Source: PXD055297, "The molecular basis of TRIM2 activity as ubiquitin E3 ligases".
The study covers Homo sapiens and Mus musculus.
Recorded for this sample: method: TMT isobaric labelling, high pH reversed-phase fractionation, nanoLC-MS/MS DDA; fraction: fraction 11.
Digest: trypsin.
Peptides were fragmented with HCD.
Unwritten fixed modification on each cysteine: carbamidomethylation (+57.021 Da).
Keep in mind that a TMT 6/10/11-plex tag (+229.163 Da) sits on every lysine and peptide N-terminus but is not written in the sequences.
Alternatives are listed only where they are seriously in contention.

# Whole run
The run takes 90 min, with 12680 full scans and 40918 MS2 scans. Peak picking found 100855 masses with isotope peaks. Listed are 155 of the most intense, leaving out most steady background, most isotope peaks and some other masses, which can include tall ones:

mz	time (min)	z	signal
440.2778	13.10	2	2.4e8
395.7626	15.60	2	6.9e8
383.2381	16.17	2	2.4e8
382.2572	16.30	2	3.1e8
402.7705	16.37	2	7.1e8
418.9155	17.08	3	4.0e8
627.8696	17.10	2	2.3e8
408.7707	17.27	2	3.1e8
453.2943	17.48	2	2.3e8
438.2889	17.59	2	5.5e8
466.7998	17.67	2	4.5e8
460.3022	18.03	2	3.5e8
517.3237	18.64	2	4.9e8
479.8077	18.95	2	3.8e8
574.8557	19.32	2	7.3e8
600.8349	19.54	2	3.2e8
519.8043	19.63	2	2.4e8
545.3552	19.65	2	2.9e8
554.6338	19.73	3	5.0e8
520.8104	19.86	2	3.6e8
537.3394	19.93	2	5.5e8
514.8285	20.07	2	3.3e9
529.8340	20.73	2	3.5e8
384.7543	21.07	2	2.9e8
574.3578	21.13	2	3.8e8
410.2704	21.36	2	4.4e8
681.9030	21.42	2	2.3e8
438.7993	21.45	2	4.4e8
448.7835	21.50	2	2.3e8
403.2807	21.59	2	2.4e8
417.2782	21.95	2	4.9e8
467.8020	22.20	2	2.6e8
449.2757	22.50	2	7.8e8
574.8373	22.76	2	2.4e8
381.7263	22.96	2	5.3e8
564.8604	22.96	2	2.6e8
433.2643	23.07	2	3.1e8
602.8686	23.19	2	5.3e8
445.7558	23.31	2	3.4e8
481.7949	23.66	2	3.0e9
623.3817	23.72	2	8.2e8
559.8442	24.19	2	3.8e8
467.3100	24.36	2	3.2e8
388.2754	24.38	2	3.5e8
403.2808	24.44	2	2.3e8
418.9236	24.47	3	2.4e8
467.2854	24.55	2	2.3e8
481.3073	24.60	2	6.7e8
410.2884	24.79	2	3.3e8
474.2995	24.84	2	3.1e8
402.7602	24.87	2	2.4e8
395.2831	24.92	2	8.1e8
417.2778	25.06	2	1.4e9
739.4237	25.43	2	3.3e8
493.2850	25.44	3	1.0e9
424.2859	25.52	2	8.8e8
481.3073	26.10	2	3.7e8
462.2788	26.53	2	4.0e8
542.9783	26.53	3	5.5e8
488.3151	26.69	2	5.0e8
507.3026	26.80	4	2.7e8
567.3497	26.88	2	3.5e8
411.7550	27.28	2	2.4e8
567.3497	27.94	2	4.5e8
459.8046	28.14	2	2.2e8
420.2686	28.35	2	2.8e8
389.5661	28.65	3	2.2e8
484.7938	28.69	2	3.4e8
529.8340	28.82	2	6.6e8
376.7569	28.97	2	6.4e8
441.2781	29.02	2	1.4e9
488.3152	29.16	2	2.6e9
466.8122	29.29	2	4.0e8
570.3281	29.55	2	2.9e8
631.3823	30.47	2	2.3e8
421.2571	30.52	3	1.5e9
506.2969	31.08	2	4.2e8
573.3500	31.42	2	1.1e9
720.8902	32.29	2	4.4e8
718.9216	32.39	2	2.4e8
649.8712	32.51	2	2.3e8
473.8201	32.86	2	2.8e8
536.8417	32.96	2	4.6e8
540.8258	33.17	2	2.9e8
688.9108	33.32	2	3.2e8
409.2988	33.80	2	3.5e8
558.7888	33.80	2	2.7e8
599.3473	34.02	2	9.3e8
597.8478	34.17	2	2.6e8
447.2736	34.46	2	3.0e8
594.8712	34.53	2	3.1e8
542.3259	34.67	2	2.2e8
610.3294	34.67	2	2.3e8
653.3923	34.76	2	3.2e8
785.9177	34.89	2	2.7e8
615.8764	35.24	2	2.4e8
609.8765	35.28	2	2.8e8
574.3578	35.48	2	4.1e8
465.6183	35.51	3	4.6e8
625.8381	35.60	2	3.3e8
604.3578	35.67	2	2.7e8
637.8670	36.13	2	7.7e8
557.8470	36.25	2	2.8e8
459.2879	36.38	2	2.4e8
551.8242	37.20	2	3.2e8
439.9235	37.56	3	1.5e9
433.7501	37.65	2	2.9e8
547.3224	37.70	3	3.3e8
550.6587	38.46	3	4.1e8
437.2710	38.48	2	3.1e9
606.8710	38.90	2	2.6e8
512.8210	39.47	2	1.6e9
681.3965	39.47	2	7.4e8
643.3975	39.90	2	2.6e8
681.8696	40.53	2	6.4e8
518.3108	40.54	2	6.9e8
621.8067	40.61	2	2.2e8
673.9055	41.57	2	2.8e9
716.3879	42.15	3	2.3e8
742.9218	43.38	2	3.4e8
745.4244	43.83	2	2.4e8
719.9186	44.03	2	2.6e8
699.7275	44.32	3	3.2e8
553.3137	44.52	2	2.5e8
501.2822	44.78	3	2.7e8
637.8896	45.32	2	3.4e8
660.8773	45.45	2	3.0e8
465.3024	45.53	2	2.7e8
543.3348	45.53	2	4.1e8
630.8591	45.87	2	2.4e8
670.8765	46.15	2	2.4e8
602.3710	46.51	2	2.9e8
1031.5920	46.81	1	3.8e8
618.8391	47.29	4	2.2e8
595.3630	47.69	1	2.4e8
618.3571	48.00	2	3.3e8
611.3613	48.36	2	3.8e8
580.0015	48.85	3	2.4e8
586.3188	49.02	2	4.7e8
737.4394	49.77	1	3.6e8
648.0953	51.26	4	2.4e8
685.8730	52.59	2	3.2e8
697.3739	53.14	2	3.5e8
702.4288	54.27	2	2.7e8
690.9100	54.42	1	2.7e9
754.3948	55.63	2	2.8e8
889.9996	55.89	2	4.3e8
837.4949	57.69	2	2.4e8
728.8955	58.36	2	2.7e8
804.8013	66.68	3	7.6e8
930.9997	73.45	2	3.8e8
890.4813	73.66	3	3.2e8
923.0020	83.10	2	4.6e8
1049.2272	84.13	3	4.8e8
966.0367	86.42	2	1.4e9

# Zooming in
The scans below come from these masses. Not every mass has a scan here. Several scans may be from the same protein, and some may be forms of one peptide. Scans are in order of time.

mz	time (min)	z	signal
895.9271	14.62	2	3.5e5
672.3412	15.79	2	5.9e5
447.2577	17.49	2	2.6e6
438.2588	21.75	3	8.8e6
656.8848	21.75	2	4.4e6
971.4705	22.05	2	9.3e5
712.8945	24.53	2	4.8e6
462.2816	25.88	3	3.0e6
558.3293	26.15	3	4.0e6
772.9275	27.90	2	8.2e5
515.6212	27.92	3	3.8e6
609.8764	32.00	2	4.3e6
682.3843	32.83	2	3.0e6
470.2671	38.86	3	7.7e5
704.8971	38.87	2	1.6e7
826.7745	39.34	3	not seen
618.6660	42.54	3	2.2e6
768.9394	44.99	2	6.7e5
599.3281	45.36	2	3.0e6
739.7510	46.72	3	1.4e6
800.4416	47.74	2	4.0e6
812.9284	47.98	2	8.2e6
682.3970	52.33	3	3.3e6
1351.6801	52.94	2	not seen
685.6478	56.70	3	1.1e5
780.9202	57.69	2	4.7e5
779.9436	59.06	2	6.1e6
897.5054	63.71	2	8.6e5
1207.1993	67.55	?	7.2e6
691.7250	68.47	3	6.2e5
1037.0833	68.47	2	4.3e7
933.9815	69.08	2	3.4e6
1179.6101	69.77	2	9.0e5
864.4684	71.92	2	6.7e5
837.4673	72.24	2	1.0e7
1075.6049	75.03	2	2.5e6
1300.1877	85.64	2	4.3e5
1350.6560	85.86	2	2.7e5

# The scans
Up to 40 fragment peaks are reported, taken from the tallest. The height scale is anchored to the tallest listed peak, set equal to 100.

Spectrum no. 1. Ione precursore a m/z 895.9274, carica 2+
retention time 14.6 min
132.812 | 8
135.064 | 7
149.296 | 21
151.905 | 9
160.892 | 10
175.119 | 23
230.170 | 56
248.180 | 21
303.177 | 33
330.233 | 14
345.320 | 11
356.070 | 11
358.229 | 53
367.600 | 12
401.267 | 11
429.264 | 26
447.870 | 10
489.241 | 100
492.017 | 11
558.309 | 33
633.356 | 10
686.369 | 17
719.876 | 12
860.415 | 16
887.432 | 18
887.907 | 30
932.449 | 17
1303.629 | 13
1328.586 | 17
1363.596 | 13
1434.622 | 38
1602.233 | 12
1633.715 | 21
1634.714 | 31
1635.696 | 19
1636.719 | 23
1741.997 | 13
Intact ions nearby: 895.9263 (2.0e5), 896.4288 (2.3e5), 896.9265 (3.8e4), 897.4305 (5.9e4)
Likeliest peptide: QAEQSSAAGQDGEAGR
Probability correct: 0.99
Other possibilities: none found
From: RNA-binding protein PNO1 (Pno1, Q9CPS7)
What each peak is: y5 489.241, whole tag 230.170, b1 358.229, y3 303.177, b3 558.309, b2 429.264, y1 175.119, b4 686.369, a1 330.233, a2 401.267

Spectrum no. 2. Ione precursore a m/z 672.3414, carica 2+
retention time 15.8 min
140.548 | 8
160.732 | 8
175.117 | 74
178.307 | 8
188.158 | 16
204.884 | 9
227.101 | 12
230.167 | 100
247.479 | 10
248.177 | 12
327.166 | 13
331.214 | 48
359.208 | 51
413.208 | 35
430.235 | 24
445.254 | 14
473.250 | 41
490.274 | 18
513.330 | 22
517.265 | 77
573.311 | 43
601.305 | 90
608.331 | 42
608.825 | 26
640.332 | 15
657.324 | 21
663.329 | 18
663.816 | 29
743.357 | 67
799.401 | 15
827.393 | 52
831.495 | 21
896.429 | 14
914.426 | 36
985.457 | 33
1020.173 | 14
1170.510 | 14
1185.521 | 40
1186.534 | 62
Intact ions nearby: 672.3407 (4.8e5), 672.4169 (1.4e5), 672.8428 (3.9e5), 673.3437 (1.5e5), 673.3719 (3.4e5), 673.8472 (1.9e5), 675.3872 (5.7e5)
Likeliest peptide: ENQPESPSAR
Probability correct: 0.99
Other possibilities: none found
From: Ribosomal biogenesis protein LAS1L (Las1l, A2BE28)
What each peak is: whole tag 230.167, b3 601.305, y5 517.265, y1 175.117, y7 743.357, b5 827.393, b1 359.208, a1 331.214, a3 573.311, b2 473.250, b6 914.426, y4-NH3 413.208, y9 985.457, precursor-NH3++ 663.816, y4 430.235, precursor-H2O++ 663.329, a5 799.401, a2 445.254, internal-PE 227.101

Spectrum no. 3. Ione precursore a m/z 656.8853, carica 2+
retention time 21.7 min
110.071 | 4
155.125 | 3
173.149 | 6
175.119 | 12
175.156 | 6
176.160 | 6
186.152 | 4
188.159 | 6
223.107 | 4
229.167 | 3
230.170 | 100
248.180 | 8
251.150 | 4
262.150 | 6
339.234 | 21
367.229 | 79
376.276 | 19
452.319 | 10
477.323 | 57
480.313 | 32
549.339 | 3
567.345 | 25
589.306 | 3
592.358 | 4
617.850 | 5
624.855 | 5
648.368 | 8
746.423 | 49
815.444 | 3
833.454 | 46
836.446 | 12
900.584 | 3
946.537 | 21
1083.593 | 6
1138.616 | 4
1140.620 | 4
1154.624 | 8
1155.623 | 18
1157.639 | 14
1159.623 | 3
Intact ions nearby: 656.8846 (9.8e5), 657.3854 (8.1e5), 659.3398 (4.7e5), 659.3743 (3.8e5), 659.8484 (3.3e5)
Likeliest peptide: HISPGDTK
Probability correct: 0.99
Other possibilities: none found
From: DNA-directed RNA polymerase II subunit RPB1 (Polr2a, P08775)
What each peak is: whole tag 230.170, b1 367.229, y2 477.323, y5 746.423, y6 833.454, b2 480.313, b3 567.345, a1 339.234, y7 946.537, y1 376.276, b6 836.446, a2 452.319, precursor-NH3++ 648.368, imm H 110.071, b3-H2O 549.339, y6-H2O 815.444

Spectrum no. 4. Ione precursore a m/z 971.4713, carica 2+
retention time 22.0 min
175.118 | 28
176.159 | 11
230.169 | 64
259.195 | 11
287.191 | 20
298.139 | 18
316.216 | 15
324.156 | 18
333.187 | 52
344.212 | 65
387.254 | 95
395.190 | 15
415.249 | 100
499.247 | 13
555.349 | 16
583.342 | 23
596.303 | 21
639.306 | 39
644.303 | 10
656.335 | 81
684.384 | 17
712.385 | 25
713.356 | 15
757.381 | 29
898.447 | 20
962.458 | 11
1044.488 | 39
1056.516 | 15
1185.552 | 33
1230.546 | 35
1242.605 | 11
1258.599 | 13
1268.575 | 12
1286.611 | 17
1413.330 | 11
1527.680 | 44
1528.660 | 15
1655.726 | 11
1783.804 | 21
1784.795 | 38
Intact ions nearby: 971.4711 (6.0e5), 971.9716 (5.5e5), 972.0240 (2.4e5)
Likeliest peptide: GGAPAEGEGTETPPEASR
Probability correct: 0.99
Other possibilities: none found
From: DNA (cytosine-5)-methyltransferase 3A (Dnmt3a, O88508)
What each peak is: b3 415.249, a3 387.254, y6 656.335, b2 344.212, whole tag 230.169, y3 333.187, y15 1527.680, y10 1044.488, y6-NH3 639.306, y12 1230.546, b11 1185.552, y7 757.381, y1 175.118, b6 712.385, b5 583.342, b8 898.447, b1 287.191, internal-PAE 298.139, internal-PPE 324.156, b12 1286.611, a6 684.384, b10 1056.516, a2 316.216, internal-PPEA 395.190, b12-H2O 1268.575, y17 1655.726, a1 259.195, precursor-H2O++ 962.458

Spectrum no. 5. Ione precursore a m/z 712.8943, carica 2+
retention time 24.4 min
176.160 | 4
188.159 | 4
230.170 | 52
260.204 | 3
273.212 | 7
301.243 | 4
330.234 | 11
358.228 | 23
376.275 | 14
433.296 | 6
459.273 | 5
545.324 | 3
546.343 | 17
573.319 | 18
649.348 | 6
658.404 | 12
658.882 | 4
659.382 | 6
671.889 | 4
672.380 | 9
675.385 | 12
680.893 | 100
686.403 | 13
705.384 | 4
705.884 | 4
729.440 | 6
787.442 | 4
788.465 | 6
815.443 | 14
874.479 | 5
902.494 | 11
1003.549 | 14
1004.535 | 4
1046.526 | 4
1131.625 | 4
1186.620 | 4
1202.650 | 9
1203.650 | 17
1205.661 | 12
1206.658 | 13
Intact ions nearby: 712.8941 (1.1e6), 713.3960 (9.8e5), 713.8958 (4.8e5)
Likeliest peptide: QTNIESM[Oxidation]K
Probability correct: 0.99
Other possibilities: none found
From: DNA (cytosine-5)-methyltransferase 3A (Dnmt3a, O88508)
What each peak is: precursor-CH4SO++ 680.893, whole tag 230.170, b1 358.228, b3 573.319, y3-CH4SO 546.343, y1 376.275, b5 815.443, b4 686.403, y4-CH4SO 675.385, a4 658.404, a1 330.234, b2 459.273, a3 545.324

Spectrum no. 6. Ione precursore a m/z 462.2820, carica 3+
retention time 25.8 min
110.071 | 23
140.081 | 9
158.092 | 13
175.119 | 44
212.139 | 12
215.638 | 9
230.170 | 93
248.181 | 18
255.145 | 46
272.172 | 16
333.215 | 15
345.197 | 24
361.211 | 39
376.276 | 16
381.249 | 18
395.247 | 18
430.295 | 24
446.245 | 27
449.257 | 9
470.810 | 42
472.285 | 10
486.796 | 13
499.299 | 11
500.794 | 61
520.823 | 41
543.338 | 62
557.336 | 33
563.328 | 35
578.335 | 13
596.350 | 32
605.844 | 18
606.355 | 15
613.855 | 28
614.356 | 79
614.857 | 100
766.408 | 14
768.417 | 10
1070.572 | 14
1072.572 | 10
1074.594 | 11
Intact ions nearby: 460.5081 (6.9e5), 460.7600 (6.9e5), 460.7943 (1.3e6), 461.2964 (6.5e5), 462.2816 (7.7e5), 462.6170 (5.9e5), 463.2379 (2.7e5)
Likeliest peptide: DSKPGGLPR
Probability correct: 0.99
Other possibilities: none found
From: Inactive phospholipase C-like protein 2 (Plcl2, Q8K394)
What each peak is: whole tag 230.170, b6++ 500.794, y2-NH3 255.145, y1 175.119, y8++ 520.823, b7++ 557.336, y6 596.350, b1 345.197, b3++ 395.247, y2 272.172, y1-NH3 158.092, y5 499.299, b5++ 472.285

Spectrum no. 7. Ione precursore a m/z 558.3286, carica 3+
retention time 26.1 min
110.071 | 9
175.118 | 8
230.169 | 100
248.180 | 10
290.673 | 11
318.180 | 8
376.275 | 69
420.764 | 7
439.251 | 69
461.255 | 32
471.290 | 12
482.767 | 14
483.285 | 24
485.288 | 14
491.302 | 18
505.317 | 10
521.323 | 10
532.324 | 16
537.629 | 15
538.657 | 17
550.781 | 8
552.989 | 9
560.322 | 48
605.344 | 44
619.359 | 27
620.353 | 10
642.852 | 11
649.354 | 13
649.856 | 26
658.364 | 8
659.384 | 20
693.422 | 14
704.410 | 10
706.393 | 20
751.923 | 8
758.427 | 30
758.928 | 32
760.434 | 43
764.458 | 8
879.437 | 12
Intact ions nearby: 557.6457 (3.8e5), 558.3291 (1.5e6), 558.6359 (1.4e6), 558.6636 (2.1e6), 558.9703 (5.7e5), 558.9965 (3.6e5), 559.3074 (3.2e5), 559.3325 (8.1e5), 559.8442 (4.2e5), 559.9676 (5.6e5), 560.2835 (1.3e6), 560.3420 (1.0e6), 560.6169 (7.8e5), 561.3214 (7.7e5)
Likeliest peptide: NRPLASTVNDK
Probability correct: 0.80
Other possibilities: something else [0.20]
From: DNA (cytosine-5)-methyltransferase 3A (Dnmt3a, O88508), if the peptide is right
What each peak is: whole tag 230.169, y1 376.275, y3 605.344, b2-NH3 483.285, y2 491.302, b4-NH3 693.422, b7++ 485.288, b10++ 649.354, b3-NH3++ 290.673, y4 704.410, b5-NH3 764.458

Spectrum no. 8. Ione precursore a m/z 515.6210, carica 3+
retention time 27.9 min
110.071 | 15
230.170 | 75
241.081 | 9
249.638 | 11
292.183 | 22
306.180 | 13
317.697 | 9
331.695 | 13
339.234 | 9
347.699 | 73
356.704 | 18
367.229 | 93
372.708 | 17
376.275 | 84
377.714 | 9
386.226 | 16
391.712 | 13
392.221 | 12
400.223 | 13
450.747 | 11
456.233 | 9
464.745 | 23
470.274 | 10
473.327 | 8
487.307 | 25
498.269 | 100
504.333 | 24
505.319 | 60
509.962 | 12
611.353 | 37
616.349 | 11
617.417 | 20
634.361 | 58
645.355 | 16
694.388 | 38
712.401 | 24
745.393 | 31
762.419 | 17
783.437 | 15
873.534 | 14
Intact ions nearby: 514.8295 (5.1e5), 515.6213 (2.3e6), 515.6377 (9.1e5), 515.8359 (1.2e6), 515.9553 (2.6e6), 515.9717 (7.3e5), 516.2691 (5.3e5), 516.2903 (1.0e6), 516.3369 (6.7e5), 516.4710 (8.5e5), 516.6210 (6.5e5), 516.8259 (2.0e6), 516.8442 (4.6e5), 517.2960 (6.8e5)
Likeliest peptide: HMLTAQEEK
Probability correct: 0.99
Other possibilities: none found
From: Cell division cycle protein 16 homolog (Cdc16, Q8R349)
What each peak is: b2 498.269, b1 367.229, y1 376.275, whole tag 230.170, b4-H2O++ 347.699, y2 505.319, y3 634.361, b4-H2O 694.388, b3 611.353, y4-NH3 745.393, y2-H2O 487.307, b4 712.401, b4++ 356.704, y4-H2O++ 372.708, y4 762.419, b5 783.437, imm H 110.071, b3++ 306.180, b5++ 392.221, b2++ 249.638, y3-H2O 616.349, a2 470.274, a1 339.234

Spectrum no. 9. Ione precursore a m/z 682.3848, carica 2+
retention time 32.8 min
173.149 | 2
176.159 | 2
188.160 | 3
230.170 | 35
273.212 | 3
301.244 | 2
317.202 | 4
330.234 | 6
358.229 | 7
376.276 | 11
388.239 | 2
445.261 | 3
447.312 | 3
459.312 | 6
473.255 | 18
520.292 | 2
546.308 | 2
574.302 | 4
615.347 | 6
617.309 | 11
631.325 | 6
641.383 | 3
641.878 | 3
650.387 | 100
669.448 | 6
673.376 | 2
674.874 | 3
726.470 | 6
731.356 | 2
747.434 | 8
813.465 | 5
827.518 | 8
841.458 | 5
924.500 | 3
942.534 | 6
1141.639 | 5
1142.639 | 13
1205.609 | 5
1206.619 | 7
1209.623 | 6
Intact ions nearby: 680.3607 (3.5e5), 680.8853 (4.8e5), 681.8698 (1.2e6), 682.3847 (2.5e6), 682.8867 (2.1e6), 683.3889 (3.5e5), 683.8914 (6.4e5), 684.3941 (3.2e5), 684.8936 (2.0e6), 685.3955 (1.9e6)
Likeliest peptide: QDTGPLM[Oxidation]K
Probability correct: 0.99
Other possibilities: none found
From: DNA-directed RNA polymerase II subunit RPB1 (Polr2a, P08775)
What each peak is: precursor-CH4SO++ 650.387, whole tag 230.170, b2 473.255, y1 376.276, y6-CH4SO 827.518, b1 358.229, y2-CH4SO 459.312, y5-CH4SO 726.470, y4-CH4SO 669.448, a1 330.234, b4 631.325, a6 813.465, b6 841.458, b3 574.302, b7-CH4SO 924.500, a2 445.261, precursor-H2O++ 673.376, a3 546.308

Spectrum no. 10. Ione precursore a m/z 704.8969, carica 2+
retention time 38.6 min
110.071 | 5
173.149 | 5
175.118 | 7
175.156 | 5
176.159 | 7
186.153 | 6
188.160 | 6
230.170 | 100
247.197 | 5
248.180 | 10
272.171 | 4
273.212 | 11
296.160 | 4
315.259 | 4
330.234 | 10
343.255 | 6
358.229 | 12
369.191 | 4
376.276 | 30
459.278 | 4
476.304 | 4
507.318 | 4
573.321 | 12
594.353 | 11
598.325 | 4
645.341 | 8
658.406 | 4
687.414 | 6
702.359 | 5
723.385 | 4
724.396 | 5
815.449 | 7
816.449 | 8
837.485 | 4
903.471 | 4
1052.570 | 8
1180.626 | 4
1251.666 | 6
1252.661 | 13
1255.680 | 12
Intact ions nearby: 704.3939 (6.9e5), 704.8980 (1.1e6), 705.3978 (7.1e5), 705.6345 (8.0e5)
Compared with scan 5, this peptide measures about 15.99 Da lighter. Shared peaks include scan 5's b1, b2, b3, b5 and y1.
Likeliest peptide: QTNIESMK
Probability correct: 0.99
Other possibilities: none found
From: DNA (cytosine-5)-methyltransferase 3A (Dnmt3a, O88508)
What each peak is: whole tag 230.170, y1 376.276, b1 358.229, b3 573.321, y3 594.353, a1 330.234, b5 815.449, b2 459.278, y4 723.385, y2 507.318

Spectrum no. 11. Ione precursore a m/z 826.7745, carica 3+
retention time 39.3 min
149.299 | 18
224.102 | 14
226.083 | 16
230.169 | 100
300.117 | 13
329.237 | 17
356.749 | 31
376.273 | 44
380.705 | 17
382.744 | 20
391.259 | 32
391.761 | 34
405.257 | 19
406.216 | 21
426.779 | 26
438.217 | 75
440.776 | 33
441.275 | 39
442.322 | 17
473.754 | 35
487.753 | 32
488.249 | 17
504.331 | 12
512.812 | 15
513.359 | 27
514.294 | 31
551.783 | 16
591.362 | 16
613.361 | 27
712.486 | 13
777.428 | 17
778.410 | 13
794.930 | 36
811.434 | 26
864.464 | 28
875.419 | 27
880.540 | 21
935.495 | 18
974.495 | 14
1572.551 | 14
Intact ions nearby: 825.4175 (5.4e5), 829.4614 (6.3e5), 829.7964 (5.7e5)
Likeliest peptide: VIAVM[Oxidation]NAVEENQASGESQK
Probability correct: 0.90
Other possibilities: none found
From: DNA (cytosine-5)-methyltransferase 3A (Dnmt3a, O88508)
What each peak is: whole tag 230.169, y1 376.273, y6 864.464, b3 513.359, b7-CH4SO 880.540, y7 935.495, b2 442.322, b1 329.237, y5 777.428, y5-NH3++ 380.705, y3 591.362, y2 504.331

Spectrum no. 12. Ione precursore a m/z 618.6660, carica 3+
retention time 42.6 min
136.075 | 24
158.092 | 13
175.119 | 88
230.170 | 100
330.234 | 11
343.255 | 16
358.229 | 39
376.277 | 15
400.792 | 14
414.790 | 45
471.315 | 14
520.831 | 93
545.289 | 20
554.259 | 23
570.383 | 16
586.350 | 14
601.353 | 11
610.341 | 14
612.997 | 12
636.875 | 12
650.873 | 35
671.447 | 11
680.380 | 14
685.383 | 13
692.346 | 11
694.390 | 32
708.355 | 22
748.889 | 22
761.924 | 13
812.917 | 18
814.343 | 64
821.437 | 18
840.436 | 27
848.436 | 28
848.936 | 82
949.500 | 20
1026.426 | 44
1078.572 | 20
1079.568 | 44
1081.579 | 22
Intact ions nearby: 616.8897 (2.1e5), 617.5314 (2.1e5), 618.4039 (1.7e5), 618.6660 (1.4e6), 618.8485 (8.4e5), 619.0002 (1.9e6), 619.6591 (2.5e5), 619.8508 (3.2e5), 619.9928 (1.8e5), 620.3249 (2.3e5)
Likeliest peptide: QIKPDMESYER
Probability correct: 0.99
Other possibilities: none found
From: Pre-mRNA-splicing factor SYF2 (Syf2, Q9D198)
What each peak is: whole tag 230.170, b5++ 520.831, y1 175.119, y6 814.343, b3++ 414.790, y8 1026.426, b1 358.229, b7++ 650.873, b8++ 694.390, b10++ 840.436, imm Y 136.075, y4 554.259, y10++ 748.889, b2 471.315, b6++ 586.350, b8-H2O++ 685.383, y1-NH3 158.092, precursor-NH3+++ 612.997, a1 330.234, y9++ 692.346

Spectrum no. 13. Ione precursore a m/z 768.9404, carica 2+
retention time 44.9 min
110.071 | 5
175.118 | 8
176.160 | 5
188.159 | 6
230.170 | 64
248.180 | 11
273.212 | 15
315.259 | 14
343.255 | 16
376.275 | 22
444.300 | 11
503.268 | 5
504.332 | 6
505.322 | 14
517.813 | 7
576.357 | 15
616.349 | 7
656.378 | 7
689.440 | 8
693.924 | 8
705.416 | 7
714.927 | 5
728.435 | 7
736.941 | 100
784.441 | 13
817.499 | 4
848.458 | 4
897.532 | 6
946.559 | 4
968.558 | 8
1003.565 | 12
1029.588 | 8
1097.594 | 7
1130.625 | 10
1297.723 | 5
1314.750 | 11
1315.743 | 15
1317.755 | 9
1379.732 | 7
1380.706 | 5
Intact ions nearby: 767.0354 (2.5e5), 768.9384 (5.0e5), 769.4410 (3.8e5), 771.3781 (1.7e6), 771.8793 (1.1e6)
Likeliest peptide: LTM[Oxidation]EQIAEK
Probability correct: 0.99
Other possibilities: none found
From: DNA-directed RNA polymerase II subunit RPB1 (Polr2a, P08775)
What each peak is: precursor-CH4SO++ 736.941, whole tag 230.170, y1 376.275, b1 343.255, y3 576.357, a1 315.259, y2 505.322, b5-CH4SO 784.441, b2 444.300, y8-CH4SO 1130.625, b7-CH4SO 968.558, y4 689.440, b4-CH4SO 656.378, b6-CH4SO 897.532, y5 817.499

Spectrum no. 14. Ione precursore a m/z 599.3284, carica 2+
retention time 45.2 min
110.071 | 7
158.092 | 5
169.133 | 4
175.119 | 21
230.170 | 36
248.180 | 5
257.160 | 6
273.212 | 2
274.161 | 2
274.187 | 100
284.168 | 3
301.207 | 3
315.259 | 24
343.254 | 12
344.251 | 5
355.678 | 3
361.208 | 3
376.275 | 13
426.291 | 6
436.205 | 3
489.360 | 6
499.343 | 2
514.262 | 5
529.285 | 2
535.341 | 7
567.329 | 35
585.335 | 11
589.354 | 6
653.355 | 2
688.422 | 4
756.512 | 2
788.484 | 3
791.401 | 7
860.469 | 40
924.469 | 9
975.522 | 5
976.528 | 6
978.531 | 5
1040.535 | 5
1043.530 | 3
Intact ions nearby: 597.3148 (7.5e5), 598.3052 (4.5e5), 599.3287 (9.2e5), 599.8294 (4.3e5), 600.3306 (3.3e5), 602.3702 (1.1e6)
Likeliest peptide: IM[Oxidation]YVGDVR
Probability correct: 0.98
Other possibilities: none found
From: DNA (cytosine-5)-methyltransferase 3A (Dnmt3a, O88508)
What each peak is: y2 274.187, b6-CH4SO 860.469, whole tag 230.170, precursor-CH4SO++ 567.329, a1 315.259, y1 175.119, b1 343.254, b6 924.469, y7-CH4SO 791.401, b3-CH4SO 589.354, y2-NH3 257.160, b2-CH4SO 426.291, y1-NH3 158.092, b4-CH4SO 688.422, b3 653.355

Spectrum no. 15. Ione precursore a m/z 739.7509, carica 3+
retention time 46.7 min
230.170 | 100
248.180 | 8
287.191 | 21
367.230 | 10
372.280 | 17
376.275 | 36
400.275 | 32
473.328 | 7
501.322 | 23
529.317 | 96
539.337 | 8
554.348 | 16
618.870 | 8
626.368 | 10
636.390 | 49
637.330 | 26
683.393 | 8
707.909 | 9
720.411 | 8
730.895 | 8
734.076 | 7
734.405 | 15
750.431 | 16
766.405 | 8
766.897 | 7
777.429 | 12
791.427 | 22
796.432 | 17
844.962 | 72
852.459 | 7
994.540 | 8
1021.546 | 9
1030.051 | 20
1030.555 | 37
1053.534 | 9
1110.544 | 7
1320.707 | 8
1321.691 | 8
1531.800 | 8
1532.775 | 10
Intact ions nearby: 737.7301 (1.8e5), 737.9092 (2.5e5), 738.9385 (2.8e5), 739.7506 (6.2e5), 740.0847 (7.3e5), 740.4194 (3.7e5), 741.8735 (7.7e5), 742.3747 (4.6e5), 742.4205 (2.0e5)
Likeliest peptide: GLEPPEEEKNPYK
Probability correct: 0.99
Other possibilities: none found
From: DNA (cytosine-5)-methyltransferase 3A (Dnmt3a, O88508)
What each peak is: whole tag 230.170, b3 529.317, y10++ 844.962, y3 636.390, y1 376.275, b2 400.275, a3 501.322, b10++ 791.427, b1 287.191, a2 372.280, y9++ 796.432, y5++ 554.348, y4 750.431, b9++ 734.405, b4 626.368, y2 539.337, y6++ 618.870, y7++ 683.393, b6 852.459, b8 1110.544, precursor-NH3+++ 734.076

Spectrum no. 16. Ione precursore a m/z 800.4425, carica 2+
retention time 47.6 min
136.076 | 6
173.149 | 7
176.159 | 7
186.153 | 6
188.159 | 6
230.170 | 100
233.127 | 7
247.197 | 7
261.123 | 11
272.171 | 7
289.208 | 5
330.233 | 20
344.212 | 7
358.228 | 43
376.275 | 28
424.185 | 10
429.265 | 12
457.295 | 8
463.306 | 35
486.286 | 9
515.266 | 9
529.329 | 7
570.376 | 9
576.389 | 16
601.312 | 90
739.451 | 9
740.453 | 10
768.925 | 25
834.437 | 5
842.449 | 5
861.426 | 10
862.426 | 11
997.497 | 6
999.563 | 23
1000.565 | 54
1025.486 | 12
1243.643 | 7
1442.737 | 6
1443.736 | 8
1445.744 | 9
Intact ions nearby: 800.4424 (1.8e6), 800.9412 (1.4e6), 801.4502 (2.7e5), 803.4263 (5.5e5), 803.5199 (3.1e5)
Likeliest peptide: QAGDPYYISK
Probability correct: 0.99
Other possibilities: none found
From: DNA (cytosine-5)-methyltransferase 3A (Dnmt3a, O88508)
What each peak is: whole tag 230.170, b4 601.312, b1 358.228, y2 463.306, y1 376.275, y6 999.563, a1 330.233, y3 576.389, b2 429.265, internal-PY 261.123, b6 13C 862.426, internal-PYY 424.185, b6 861.426, y4 739.451, b3 486.286, internal-PY-CO 233.127, imm Y 136.076

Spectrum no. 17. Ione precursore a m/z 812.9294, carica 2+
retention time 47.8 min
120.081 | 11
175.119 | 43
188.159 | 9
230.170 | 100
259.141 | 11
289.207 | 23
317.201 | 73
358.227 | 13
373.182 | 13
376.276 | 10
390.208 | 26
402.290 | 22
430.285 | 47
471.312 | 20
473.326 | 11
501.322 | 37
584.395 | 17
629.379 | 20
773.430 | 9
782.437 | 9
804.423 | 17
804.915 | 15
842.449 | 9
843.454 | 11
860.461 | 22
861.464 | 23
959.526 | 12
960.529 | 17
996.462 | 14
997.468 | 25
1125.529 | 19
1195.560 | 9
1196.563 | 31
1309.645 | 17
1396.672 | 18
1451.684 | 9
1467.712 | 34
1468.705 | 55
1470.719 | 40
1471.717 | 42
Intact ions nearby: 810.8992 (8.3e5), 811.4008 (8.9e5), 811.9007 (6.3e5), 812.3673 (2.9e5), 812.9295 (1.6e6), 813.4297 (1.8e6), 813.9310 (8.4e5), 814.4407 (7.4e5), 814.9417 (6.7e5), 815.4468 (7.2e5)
Likeliest peptide: SLAQGSSVFENTR
Probability correct: 0.99
Other possibilities: none found
From: Ribosomal biogenesis protein LAS1L (Las1l, A2BE28)
What each peak is: whole tag 230.170, b1 317.201, b2 430.285, y1 175.119, b3 501.322, y3 390.208, b7 13C 861.464, a1 289.207, b7 860.461, a2 402.290, b4 629.379, precursor-NH3++ 804.423, y9 996.462, y3-NH3 373.182, b8 959.526, y2-NH3 259.141, imm F 120.081, a3 473.326, b6 773.430, y11 1195.560, b7-H2O 842.449

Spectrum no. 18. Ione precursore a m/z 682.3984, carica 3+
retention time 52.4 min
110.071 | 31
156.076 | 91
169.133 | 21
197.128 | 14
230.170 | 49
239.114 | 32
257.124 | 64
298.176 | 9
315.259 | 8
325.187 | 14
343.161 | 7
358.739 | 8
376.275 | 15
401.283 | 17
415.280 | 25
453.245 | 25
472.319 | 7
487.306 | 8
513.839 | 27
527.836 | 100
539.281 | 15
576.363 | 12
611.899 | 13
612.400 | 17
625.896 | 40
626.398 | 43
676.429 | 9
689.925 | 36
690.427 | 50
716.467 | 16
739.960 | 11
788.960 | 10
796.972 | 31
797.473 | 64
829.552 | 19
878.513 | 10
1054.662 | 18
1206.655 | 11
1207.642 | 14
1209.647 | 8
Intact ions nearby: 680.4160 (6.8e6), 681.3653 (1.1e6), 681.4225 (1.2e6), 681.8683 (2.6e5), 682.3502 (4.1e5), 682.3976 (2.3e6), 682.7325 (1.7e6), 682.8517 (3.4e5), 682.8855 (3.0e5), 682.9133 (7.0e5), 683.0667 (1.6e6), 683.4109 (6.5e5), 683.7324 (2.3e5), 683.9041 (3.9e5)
Likeliest peptide: EKLPQPVYETVQR
Probability correct: 0.90
Other possibilities: none found
From: tRNA-dihydrouridine(20) synthase [NAD(P)+]-like (Dus2, Q9D7B1)
What each peak is: b5++ 527.836, whole tag 230.170, b7++ 13C 626.398, b7++ 625.896, b3++ 415.280, b3 829.552, b5 1054.662, b2 716.467, internal-QPV 325.187, b6++ 576.363, b2++ 358.739

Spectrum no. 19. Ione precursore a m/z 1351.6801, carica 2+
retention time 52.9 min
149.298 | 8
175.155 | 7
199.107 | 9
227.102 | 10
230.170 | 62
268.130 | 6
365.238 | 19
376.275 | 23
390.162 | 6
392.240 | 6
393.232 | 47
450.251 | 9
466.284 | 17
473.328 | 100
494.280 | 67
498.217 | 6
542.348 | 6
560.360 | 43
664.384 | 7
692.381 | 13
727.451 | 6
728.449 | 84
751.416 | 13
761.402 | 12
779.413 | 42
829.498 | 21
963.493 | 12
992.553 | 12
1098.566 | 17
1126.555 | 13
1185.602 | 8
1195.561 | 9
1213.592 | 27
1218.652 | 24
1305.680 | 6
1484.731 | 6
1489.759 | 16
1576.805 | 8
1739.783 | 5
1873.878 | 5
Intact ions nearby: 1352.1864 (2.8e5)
Likeliest peptide: YTPTSPSYSPSSPEYTPASPK
Probability correct: 0.99
Other possibilities: none found
From: DNA-directed RNA polymerase II subunit RPB1 (Polr2a, P08775)
What each peak is: y2 473.328, y5 728.449, b2 494.280, whole tag 230.170, b1 393.232, y3 560.360, b5 779.413, b9 1213.592, y9 1218.652, y1 376.275, y6 829.498, a1 365.238, a2 466.284, a8 1098.566, y12 1489.759, a5 751.416, b4 692.381, b8 1126.555, b7 963.493, b5-H2O 761.402, y7 992.553, internal-PE 227.102, internal-TP 199.107, a9 1185.602, y13 1576.805, a4 664.384, y10 1305.680, internal-PSSPE 498.217, y3-H2O 542.348, internal-PEY 390.162, b15 1873.878

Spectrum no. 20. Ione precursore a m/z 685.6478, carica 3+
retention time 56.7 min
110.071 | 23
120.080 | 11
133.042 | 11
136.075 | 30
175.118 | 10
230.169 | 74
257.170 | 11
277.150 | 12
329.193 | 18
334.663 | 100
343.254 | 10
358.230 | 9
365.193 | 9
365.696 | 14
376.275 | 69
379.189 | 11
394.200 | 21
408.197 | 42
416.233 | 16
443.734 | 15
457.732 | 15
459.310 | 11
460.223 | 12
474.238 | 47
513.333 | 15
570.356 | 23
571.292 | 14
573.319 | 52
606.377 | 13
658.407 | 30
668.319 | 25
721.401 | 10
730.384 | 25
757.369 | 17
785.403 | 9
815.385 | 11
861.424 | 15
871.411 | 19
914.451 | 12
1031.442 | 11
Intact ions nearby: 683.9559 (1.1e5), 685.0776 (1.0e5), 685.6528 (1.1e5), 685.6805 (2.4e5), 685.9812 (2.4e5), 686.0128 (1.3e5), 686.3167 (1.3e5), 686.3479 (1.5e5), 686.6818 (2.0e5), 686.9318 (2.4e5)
Likeliest peptide: EDPWNCYMCGHK
Probability correct: 0.99
Other possibilities: none found
From: DNA (cytosine-5)-methyltransferase 3A (Dnmt3a, O88508)
What each peak is: whole tag 230.169, y1 376.275, b2 474.238, imm Y 136.075, y4 730.384, imm H 110.071, y3 570.356, b5 871.411, b4 757.369, y5 861.424, y2 513.333, b3 571.292, y4++ 365.696, y2++ 257.170, b6 1031.442, imm C(cam) 133.042

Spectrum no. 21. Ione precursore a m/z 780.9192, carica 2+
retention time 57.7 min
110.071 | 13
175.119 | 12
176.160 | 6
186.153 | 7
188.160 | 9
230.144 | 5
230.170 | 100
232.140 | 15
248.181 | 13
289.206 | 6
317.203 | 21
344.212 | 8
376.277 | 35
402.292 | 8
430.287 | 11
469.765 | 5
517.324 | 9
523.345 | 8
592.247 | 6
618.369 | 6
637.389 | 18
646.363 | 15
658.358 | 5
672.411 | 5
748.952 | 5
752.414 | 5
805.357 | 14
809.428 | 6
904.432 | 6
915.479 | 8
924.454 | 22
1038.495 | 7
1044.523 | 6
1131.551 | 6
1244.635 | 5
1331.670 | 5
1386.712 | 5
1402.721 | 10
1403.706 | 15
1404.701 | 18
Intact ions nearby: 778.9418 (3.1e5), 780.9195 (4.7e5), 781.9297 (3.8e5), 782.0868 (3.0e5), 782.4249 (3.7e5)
Likeliest peptide: SLSEYN[Deamidated]NFK
Probability correct: 0.99
Other possibilities: none found
From: DNA-directed RNA polymerase II subunit RPB1 (Polr2a, P08775)
What each peak is: whole tag 230.170, y1 376.277, b6 924.454, b1 317.203, y3 637.389, b4 646.363, b2 430.287, b3 517.324, y5 915.479, a2 402.292, y2 523.345, b7 1038.495, y7 1131.551, a1 289.206, b5 809.428, a4 618.369, y6 1044.523, y4 752.414, y8 1244.635

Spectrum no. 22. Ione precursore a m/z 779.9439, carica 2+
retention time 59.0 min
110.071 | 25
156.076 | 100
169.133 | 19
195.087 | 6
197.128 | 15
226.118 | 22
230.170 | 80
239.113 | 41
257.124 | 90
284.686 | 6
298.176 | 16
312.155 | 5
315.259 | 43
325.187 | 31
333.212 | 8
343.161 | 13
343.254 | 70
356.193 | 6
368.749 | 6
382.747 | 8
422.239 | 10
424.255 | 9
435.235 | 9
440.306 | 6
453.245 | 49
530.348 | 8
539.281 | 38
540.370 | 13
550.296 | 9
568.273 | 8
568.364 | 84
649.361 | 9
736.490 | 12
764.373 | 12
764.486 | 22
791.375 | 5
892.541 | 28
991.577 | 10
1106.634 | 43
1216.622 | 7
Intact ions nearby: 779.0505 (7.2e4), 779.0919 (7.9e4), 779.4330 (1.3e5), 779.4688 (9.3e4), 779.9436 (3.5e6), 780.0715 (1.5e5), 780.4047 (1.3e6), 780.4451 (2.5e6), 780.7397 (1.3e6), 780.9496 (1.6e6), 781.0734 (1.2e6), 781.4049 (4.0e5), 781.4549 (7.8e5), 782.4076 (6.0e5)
Likeliest peptide: LPQPVYETVQR
Probability correct: 0.90
Other possibilities: none found
From: tRNA-dihydrouridine(20) synthase [NAD(P)+]-like (Dus2, Q9D7B1)
What each peak is: b3 568.364, whole tag 230.170, b1 343.254, a1 315.259, internal-QPV 325.187, b5 764.486, a3 540.370, a5 736.490, internal-PQPV 422.239, y10 1216.622, b2 440.306

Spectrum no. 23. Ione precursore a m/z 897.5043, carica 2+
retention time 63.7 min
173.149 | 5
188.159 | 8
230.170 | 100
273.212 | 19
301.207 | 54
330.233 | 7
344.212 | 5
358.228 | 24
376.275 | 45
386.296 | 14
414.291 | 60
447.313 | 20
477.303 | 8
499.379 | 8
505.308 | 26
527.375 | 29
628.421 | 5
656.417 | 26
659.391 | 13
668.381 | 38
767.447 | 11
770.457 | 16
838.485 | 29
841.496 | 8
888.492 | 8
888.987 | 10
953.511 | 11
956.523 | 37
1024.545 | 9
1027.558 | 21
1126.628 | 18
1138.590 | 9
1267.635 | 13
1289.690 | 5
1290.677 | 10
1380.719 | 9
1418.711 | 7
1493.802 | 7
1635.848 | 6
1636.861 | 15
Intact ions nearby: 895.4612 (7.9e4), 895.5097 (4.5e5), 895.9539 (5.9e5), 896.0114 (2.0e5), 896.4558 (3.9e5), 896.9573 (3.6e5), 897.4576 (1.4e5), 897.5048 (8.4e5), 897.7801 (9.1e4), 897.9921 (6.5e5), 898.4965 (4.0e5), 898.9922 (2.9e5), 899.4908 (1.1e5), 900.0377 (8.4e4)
Likeliest peptide: ALIENADAVYEK
Probability correct: 0.99
Other possibilities: none found
From: Inactive phospholipase C-like protein 2 (Plcl2, Q8K394)
What each peak is: whole tag 230.170, b2 414.291, b1 301.207, y1 376.275, y3 668.381, b7 956.523, b3 527.375, y5 838.485, b4 656.417, b8 1027.558, a1 273.212, b9 1126.628, b5 770.457, a2 386.296, y9 1267.635, y4 767.447, y6 953.511, precursor-NH3++ 888.987, y7 1024.545, y8 1138.590, y10 1380.719, b6 841.496, precursor-H2O++ 888.492, a3 499.379, y11 1493.802, b10 1289.690, a4 628.421

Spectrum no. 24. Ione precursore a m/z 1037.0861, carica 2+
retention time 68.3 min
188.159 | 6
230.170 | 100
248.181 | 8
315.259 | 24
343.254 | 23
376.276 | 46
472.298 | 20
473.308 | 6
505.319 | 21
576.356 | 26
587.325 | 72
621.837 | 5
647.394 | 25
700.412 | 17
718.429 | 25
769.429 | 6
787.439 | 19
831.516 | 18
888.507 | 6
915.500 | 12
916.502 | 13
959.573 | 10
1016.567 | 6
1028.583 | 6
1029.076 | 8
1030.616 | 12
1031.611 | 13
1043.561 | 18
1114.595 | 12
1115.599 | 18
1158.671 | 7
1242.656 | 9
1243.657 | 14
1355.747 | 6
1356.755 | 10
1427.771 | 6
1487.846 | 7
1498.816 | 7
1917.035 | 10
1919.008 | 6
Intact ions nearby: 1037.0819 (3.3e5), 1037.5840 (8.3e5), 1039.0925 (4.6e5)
Likeliest peptide: IEDLSQQAQLAAAEK
Probability correct: 0.99
Other possibilities: none found
From: Nascent polypeptide-associated complex subunit alpha (Naca, Q60817)
What each peak is: whole tag 230.170, b3 587.325, y1 376.276, y3 576.356, y5 718.429, y4 647.394, a1 315.259, b1 343.254, y2 505.319, b2 472.298, b5 787.439, b7 1043.561, y6 831.516, b4 700.412, b6 13C 916.502, y8 13C 1031.611, b8 1114.595, b6 915.500, y8 1030.616, y7 959.573, b9 1242.656, y9 1158.671, b10 1355.747, b5-H2O 769.429

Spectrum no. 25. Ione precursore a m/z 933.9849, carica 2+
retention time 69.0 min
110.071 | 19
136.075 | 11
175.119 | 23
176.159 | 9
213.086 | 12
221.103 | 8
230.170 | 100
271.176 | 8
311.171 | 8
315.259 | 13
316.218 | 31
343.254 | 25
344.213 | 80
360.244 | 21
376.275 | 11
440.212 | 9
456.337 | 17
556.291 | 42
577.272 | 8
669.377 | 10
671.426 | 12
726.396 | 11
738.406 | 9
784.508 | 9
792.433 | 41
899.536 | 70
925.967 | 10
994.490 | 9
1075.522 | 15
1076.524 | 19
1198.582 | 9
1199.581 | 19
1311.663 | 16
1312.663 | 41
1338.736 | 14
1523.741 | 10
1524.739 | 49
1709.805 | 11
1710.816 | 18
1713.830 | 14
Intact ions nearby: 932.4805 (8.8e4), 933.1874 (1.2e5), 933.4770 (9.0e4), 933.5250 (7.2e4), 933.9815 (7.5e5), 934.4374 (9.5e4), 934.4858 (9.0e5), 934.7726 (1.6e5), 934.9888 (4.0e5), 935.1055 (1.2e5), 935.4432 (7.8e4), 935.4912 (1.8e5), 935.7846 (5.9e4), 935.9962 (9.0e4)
Likeliest peptide: NPDLGFSDYAAAQLR
Probability correct: 0.99
Other possibilities: none found
From: Pre-mRNA-splicing factor SYF2 (Syf2, Q9D198)
What each peak is: whole tag 230.170, b1 344.213, b3 556.291, y7 792.433, a1 316.218, y1 175.119, b8 13C 1076.524, y12 1311.663, b8 1075.522, b5 726.396, imm Y 136.075, y14 1523.741, b4 669.377, y11 1198.582, y9 994.490, y2-NH3 271.176

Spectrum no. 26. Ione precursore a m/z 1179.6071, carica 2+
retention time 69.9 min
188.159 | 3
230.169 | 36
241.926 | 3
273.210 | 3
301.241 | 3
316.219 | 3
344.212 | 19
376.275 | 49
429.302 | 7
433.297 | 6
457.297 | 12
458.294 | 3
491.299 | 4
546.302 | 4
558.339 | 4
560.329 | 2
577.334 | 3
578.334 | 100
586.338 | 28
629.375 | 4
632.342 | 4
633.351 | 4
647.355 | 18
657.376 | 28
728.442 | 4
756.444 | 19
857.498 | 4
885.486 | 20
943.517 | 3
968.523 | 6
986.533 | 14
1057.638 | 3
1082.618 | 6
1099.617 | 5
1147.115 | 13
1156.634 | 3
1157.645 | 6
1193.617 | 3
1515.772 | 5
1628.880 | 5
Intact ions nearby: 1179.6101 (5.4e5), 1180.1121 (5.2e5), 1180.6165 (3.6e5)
Likeliest peptide: no confident match

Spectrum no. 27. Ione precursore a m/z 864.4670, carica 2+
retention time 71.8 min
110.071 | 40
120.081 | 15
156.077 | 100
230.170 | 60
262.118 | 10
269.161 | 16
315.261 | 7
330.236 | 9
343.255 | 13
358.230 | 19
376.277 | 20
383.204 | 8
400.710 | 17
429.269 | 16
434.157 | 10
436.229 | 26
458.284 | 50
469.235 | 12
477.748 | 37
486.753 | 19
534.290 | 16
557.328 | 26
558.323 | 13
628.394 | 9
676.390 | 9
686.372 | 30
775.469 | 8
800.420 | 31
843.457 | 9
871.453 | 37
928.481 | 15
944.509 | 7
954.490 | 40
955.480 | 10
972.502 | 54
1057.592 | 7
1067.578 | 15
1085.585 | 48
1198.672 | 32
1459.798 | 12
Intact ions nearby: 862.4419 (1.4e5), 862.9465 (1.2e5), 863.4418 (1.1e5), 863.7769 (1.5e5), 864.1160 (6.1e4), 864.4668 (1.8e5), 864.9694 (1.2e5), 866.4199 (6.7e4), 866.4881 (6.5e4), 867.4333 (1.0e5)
Likeliest peptide: QAQENATLLFNIH
Probability correct: 0.99
Other possibilities: none found
From: DNA-directed RNA polymerase II subunit RPB1 (Polr2a, P08775)
What each peak is: y1 156.077, whole tag 230.170, b7 972.502, b8 1085.585, b7-H2O 954.490, imm H 110.071, b6 871.453, b9 1198.672, b5 800.420, b4 686.372, b3 557.328, b1 358.230, y2 269.161, b2 429.269, b8-H2O 1067.578, imm F 120.081, b7-NH3 955.480, internal-FN 262.118, a6 843.457, a1 330.236, y3 383.204, a8 1057.592, a7 944.509

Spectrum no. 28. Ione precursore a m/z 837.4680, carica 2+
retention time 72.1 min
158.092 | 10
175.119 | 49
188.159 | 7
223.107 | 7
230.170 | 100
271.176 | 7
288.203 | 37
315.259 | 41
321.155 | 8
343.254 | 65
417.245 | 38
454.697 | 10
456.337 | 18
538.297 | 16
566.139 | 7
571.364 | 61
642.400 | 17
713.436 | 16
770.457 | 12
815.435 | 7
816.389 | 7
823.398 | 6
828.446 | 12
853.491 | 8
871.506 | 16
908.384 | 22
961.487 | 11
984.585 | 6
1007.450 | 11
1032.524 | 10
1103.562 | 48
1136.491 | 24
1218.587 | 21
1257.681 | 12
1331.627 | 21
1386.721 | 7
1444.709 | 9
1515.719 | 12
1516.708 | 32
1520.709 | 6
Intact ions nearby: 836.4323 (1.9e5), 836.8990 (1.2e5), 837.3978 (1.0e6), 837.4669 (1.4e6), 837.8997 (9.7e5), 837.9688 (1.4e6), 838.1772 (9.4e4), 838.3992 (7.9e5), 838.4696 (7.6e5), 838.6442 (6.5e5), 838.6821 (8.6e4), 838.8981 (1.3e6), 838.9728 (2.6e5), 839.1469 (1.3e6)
Likeliest peptide: LIDAAGTLGTDELR
Probability correct: 0.99
Other possibilities: none found
From: Ribosomal biogenesis protein LAS1L (Las1l, A2BE28)
What each peak is: whole tag 230.170, b1 343.254, b3 571.364, y1 175.119, y11 1103.562, a1 315.259, y3 417.245, y2 288.203, y12 1218.587, b2 456.337, b4 642.400, b5 713.436, b7 871.506, b6 770.457, precursor-H2O++ 828.446, b11 1257.681, y9 961.487, y10 1032.524, y1-NH3 158.092, b7-H2O 853.491, y2-NH3 271.176, b12 1386.721, b8 984.585

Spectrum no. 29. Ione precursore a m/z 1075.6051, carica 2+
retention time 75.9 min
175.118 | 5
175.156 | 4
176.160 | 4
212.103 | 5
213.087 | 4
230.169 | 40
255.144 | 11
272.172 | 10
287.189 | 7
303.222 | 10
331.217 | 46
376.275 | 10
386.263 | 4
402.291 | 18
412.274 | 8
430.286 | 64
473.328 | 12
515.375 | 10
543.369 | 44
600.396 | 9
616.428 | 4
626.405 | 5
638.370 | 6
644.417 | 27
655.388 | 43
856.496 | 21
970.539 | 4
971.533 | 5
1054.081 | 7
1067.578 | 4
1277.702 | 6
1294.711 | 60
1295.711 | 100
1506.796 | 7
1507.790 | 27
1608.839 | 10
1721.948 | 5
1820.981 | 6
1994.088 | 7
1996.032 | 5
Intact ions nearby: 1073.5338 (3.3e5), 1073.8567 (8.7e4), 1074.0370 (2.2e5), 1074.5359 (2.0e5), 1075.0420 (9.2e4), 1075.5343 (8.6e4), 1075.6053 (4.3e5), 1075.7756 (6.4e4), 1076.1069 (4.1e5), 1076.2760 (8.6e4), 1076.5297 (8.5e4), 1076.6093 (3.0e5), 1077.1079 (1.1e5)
Likeliest peptide: TVITPDPNLSIDQVGVPR
Probability correct: 0.99
Other possibilities: none found
From: DNA-directed RNA polymerase II subunit RPB1 (Polr2a, P08775)
What each peak is: b2 430.286, y12 1294.711, b1 331.217, b3 543.369, y6 655.388, whole tag 230.169, b4 644.417, b6 856.496, a2 402.291, y2-NH3 255.144, y2 272.172, a1 303.222, a3 515.375, b2-H2O 412.274, y14 1506.796, b4-H2O 626.405, internal-PN 212.103, y1 175.118, internal-PD 213.087, y9 970.539

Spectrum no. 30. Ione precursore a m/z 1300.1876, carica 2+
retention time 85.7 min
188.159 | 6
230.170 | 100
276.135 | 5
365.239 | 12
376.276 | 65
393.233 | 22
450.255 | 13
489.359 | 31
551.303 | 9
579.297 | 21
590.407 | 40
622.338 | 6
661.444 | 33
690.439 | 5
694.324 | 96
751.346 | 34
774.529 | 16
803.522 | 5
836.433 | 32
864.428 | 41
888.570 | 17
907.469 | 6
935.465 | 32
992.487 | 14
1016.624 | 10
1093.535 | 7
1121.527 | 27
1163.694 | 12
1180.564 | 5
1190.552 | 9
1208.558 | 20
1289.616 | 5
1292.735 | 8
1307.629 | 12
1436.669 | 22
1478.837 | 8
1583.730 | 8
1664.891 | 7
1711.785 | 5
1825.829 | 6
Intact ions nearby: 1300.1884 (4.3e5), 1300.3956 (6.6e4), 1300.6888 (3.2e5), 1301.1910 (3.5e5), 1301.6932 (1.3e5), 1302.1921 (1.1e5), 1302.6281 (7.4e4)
Likeliest peptide: YGEDGLAGESVEFQNLATLK
Probability correct: 0.99
Other possibilities: none found
From: DNA-directed RNA polymerase II subunit RPB1 (Polr2a, P08775)
What each peak is: whole tag 230.170, b4 694.324, y1 376.276, b6 864.428, y3 590.407, b5 751.346, y4 661.444, b7 935.465, a6 836.433, y2 489.359, b9 1121.527, b1 393.233, b12 1436.669, b3 579.297, b10 1208.558, y6 888.570, y5 774.529, b8 992.487, b2 450.255, a1 365.239, y8 1163.694, b11 1307.629, y7 1016.624, a3 551.303, b10-H2O 1190.552, b13 1583.730, y11 1478.837, y9 1292.735, a9 1093.535, y13 1664.891, b15 1825.829, a7 907.469, a10 1180.564, b11-H2O 1289.616, internal-FQ 276.135, b14 1711.785

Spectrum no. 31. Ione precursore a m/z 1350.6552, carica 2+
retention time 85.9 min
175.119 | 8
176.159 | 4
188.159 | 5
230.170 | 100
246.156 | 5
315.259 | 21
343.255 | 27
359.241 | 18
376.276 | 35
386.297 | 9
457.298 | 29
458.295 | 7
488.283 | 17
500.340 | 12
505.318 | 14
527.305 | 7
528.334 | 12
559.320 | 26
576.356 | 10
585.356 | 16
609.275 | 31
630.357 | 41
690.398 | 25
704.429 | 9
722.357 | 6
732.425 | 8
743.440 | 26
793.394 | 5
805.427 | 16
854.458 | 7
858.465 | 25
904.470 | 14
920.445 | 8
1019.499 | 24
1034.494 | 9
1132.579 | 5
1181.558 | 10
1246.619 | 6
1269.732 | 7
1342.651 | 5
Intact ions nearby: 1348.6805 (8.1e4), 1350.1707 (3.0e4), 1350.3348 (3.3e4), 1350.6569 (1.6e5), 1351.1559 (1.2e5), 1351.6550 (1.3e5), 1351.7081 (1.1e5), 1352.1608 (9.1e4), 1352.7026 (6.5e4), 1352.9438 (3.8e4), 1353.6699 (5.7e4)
Likeliest peptide: INAGFGDDLNCIFNDDNAEK
Probability correct: 0.99
Other possibilities: none found
From: DNA-directed RNA polymerase II subunit RPB1 (Polr2a, P08775)
What each peak is: whole tag 230.170, y1 376.276, b2 457.298, b1 343.255, y4 690.398, b8 1019.499, a1 315.259, y5 805.427, b4 585.356, y2 505.318, b7 904.470, a3 500.340, b3 528.334, y8 1181.558, y3 576.356, a5 704.429, y7 1034.494, y6 920.445, b5 732.425, b10 1246.619, b9 1132.579

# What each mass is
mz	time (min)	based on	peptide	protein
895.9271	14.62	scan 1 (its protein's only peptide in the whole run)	QAEQSSAAGQDGEAGR	Pno1 (rests on one peptide)
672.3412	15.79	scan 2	ENQPESPSAR	Las1l
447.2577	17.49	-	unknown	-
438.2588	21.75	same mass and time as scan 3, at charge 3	HISPGDTK	Polr2a
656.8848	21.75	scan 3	HISPGDTK	Polr2a
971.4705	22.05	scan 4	GGAPAEGEGTETPPEASR	Dnmt3a
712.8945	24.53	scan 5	QTNIESM[Oxidation]K	Dnmt3a
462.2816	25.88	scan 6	DSKPGGLPR	Plcl2
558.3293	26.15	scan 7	NRPLASTVNDK (uncertain)	Dnmt3a, if the peptide is right
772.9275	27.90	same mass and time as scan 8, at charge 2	HMLTAQEEK	Cdc16
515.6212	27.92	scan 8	HMLTAQEEK	Cdc16
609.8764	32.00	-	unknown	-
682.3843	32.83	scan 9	QDTGPLM[Oxidation]K	Polr2a
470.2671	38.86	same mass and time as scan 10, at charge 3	QTNIESMK	Dnmt3a
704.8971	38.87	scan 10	QTNIESMK	Dnmt3a
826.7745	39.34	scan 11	VIAVM[Oxidation]NAVEENQASGESQK	Dnmt3a
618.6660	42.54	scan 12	QIKPDMESYER	Syf2
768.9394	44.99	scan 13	LTM[Oxidation]EQIAEK	Polr2a
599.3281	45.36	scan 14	IM[Oxidation]YVGDVR	Dnmt3a
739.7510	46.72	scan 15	GLEPPEEEKNPYK	Dnmt3a
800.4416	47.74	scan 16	QAGDPYYISK	Dnmt3a
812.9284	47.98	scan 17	SLAQGSSVFENTR	Las1l
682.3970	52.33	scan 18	EKLPQPVYETVQR	Dus2
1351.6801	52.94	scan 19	YTPTSPSYSPSSPEYTPASPK	Polr2a
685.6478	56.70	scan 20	EDPWNCYMCGHK	Dnmt3a
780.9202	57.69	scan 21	SLSEYN[Deamidated]NFK	Polr2a
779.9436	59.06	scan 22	LPQPVYETVQR	Dus2
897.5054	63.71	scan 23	ALIENADAVYEK	Plcl2
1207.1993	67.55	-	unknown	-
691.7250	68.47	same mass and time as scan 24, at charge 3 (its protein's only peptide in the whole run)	IEDLSQQAQLAAAEK	Naca (rests on one peptide)
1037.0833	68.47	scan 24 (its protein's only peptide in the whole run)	IEDLSQQAQLAAAEK	Naca (rests on one peptide)
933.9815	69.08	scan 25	NPDLGFSDYAAAQLR	Syf2
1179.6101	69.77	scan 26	unknown	-
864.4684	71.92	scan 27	QAQENATLLFNIH	Polr2a
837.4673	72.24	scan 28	LIDAAGTLGTDELR	Las1l
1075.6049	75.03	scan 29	TVITPDPNLSIDQVGVPR	Polr2a
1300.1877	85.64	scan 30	YGEDGLAGESVEFQNLATLK	Polr2a
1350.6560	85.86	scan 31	INAGFGDDLNCIFNDDNAEK	Polr2a

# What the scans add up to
- Scans 2, 17 and 28: 3 peptides of Ribosomal biogenesis protein LAS1L (Las1l, A2BE28). These scans cover residues 15-24, 84-97 and 653-665 of its 776 residues.
- Scans 3, 9, 13, 19, 21, 27, 29, 30 and 31: 9 peptides of DNA-directed RNA polymerase II subunit RPB1 (Polr2a, P08775). These scans cover residues 365-382, 620-627, 759-767, 891-910, 1032-1044, 1226-1254, 1422-1429 and 1839-1859 of its 1970 residues.
- Scans 4, 5, 10, 11, 14, 15, 16 and 20: 7 peptides of DNA (cytosine-5)-methyltransferase 3A (Dnmt3a, O88508). These scans cover residues 109-126, 151-158, 187-196, 216-234, 417-429, 574-585 and 677-684 of its 908 residues. Scan 7 may belong here too.
- Scans 6 and 23: 2 peptides of Inactive phospholipase C-like protein 2 (Plcl2, Q8K394). These scans cover residues 96-104 and 1014-1025 of its 1128 residues.
- Scans 12 and 25: 2 peptides of Pre-mRNA-splicing factor SYF2 (Syf2, Q9D198). These scans cover residues 118-132 and 140-150 of its 242 residues.
- Scans 18 and 22: 2 peptides of tRNA-dihydrouridine(20) synthase [NAD(P)+]-like (Dus2, Q9D7B1). These scans cover residues 381-393 of its 493 residues.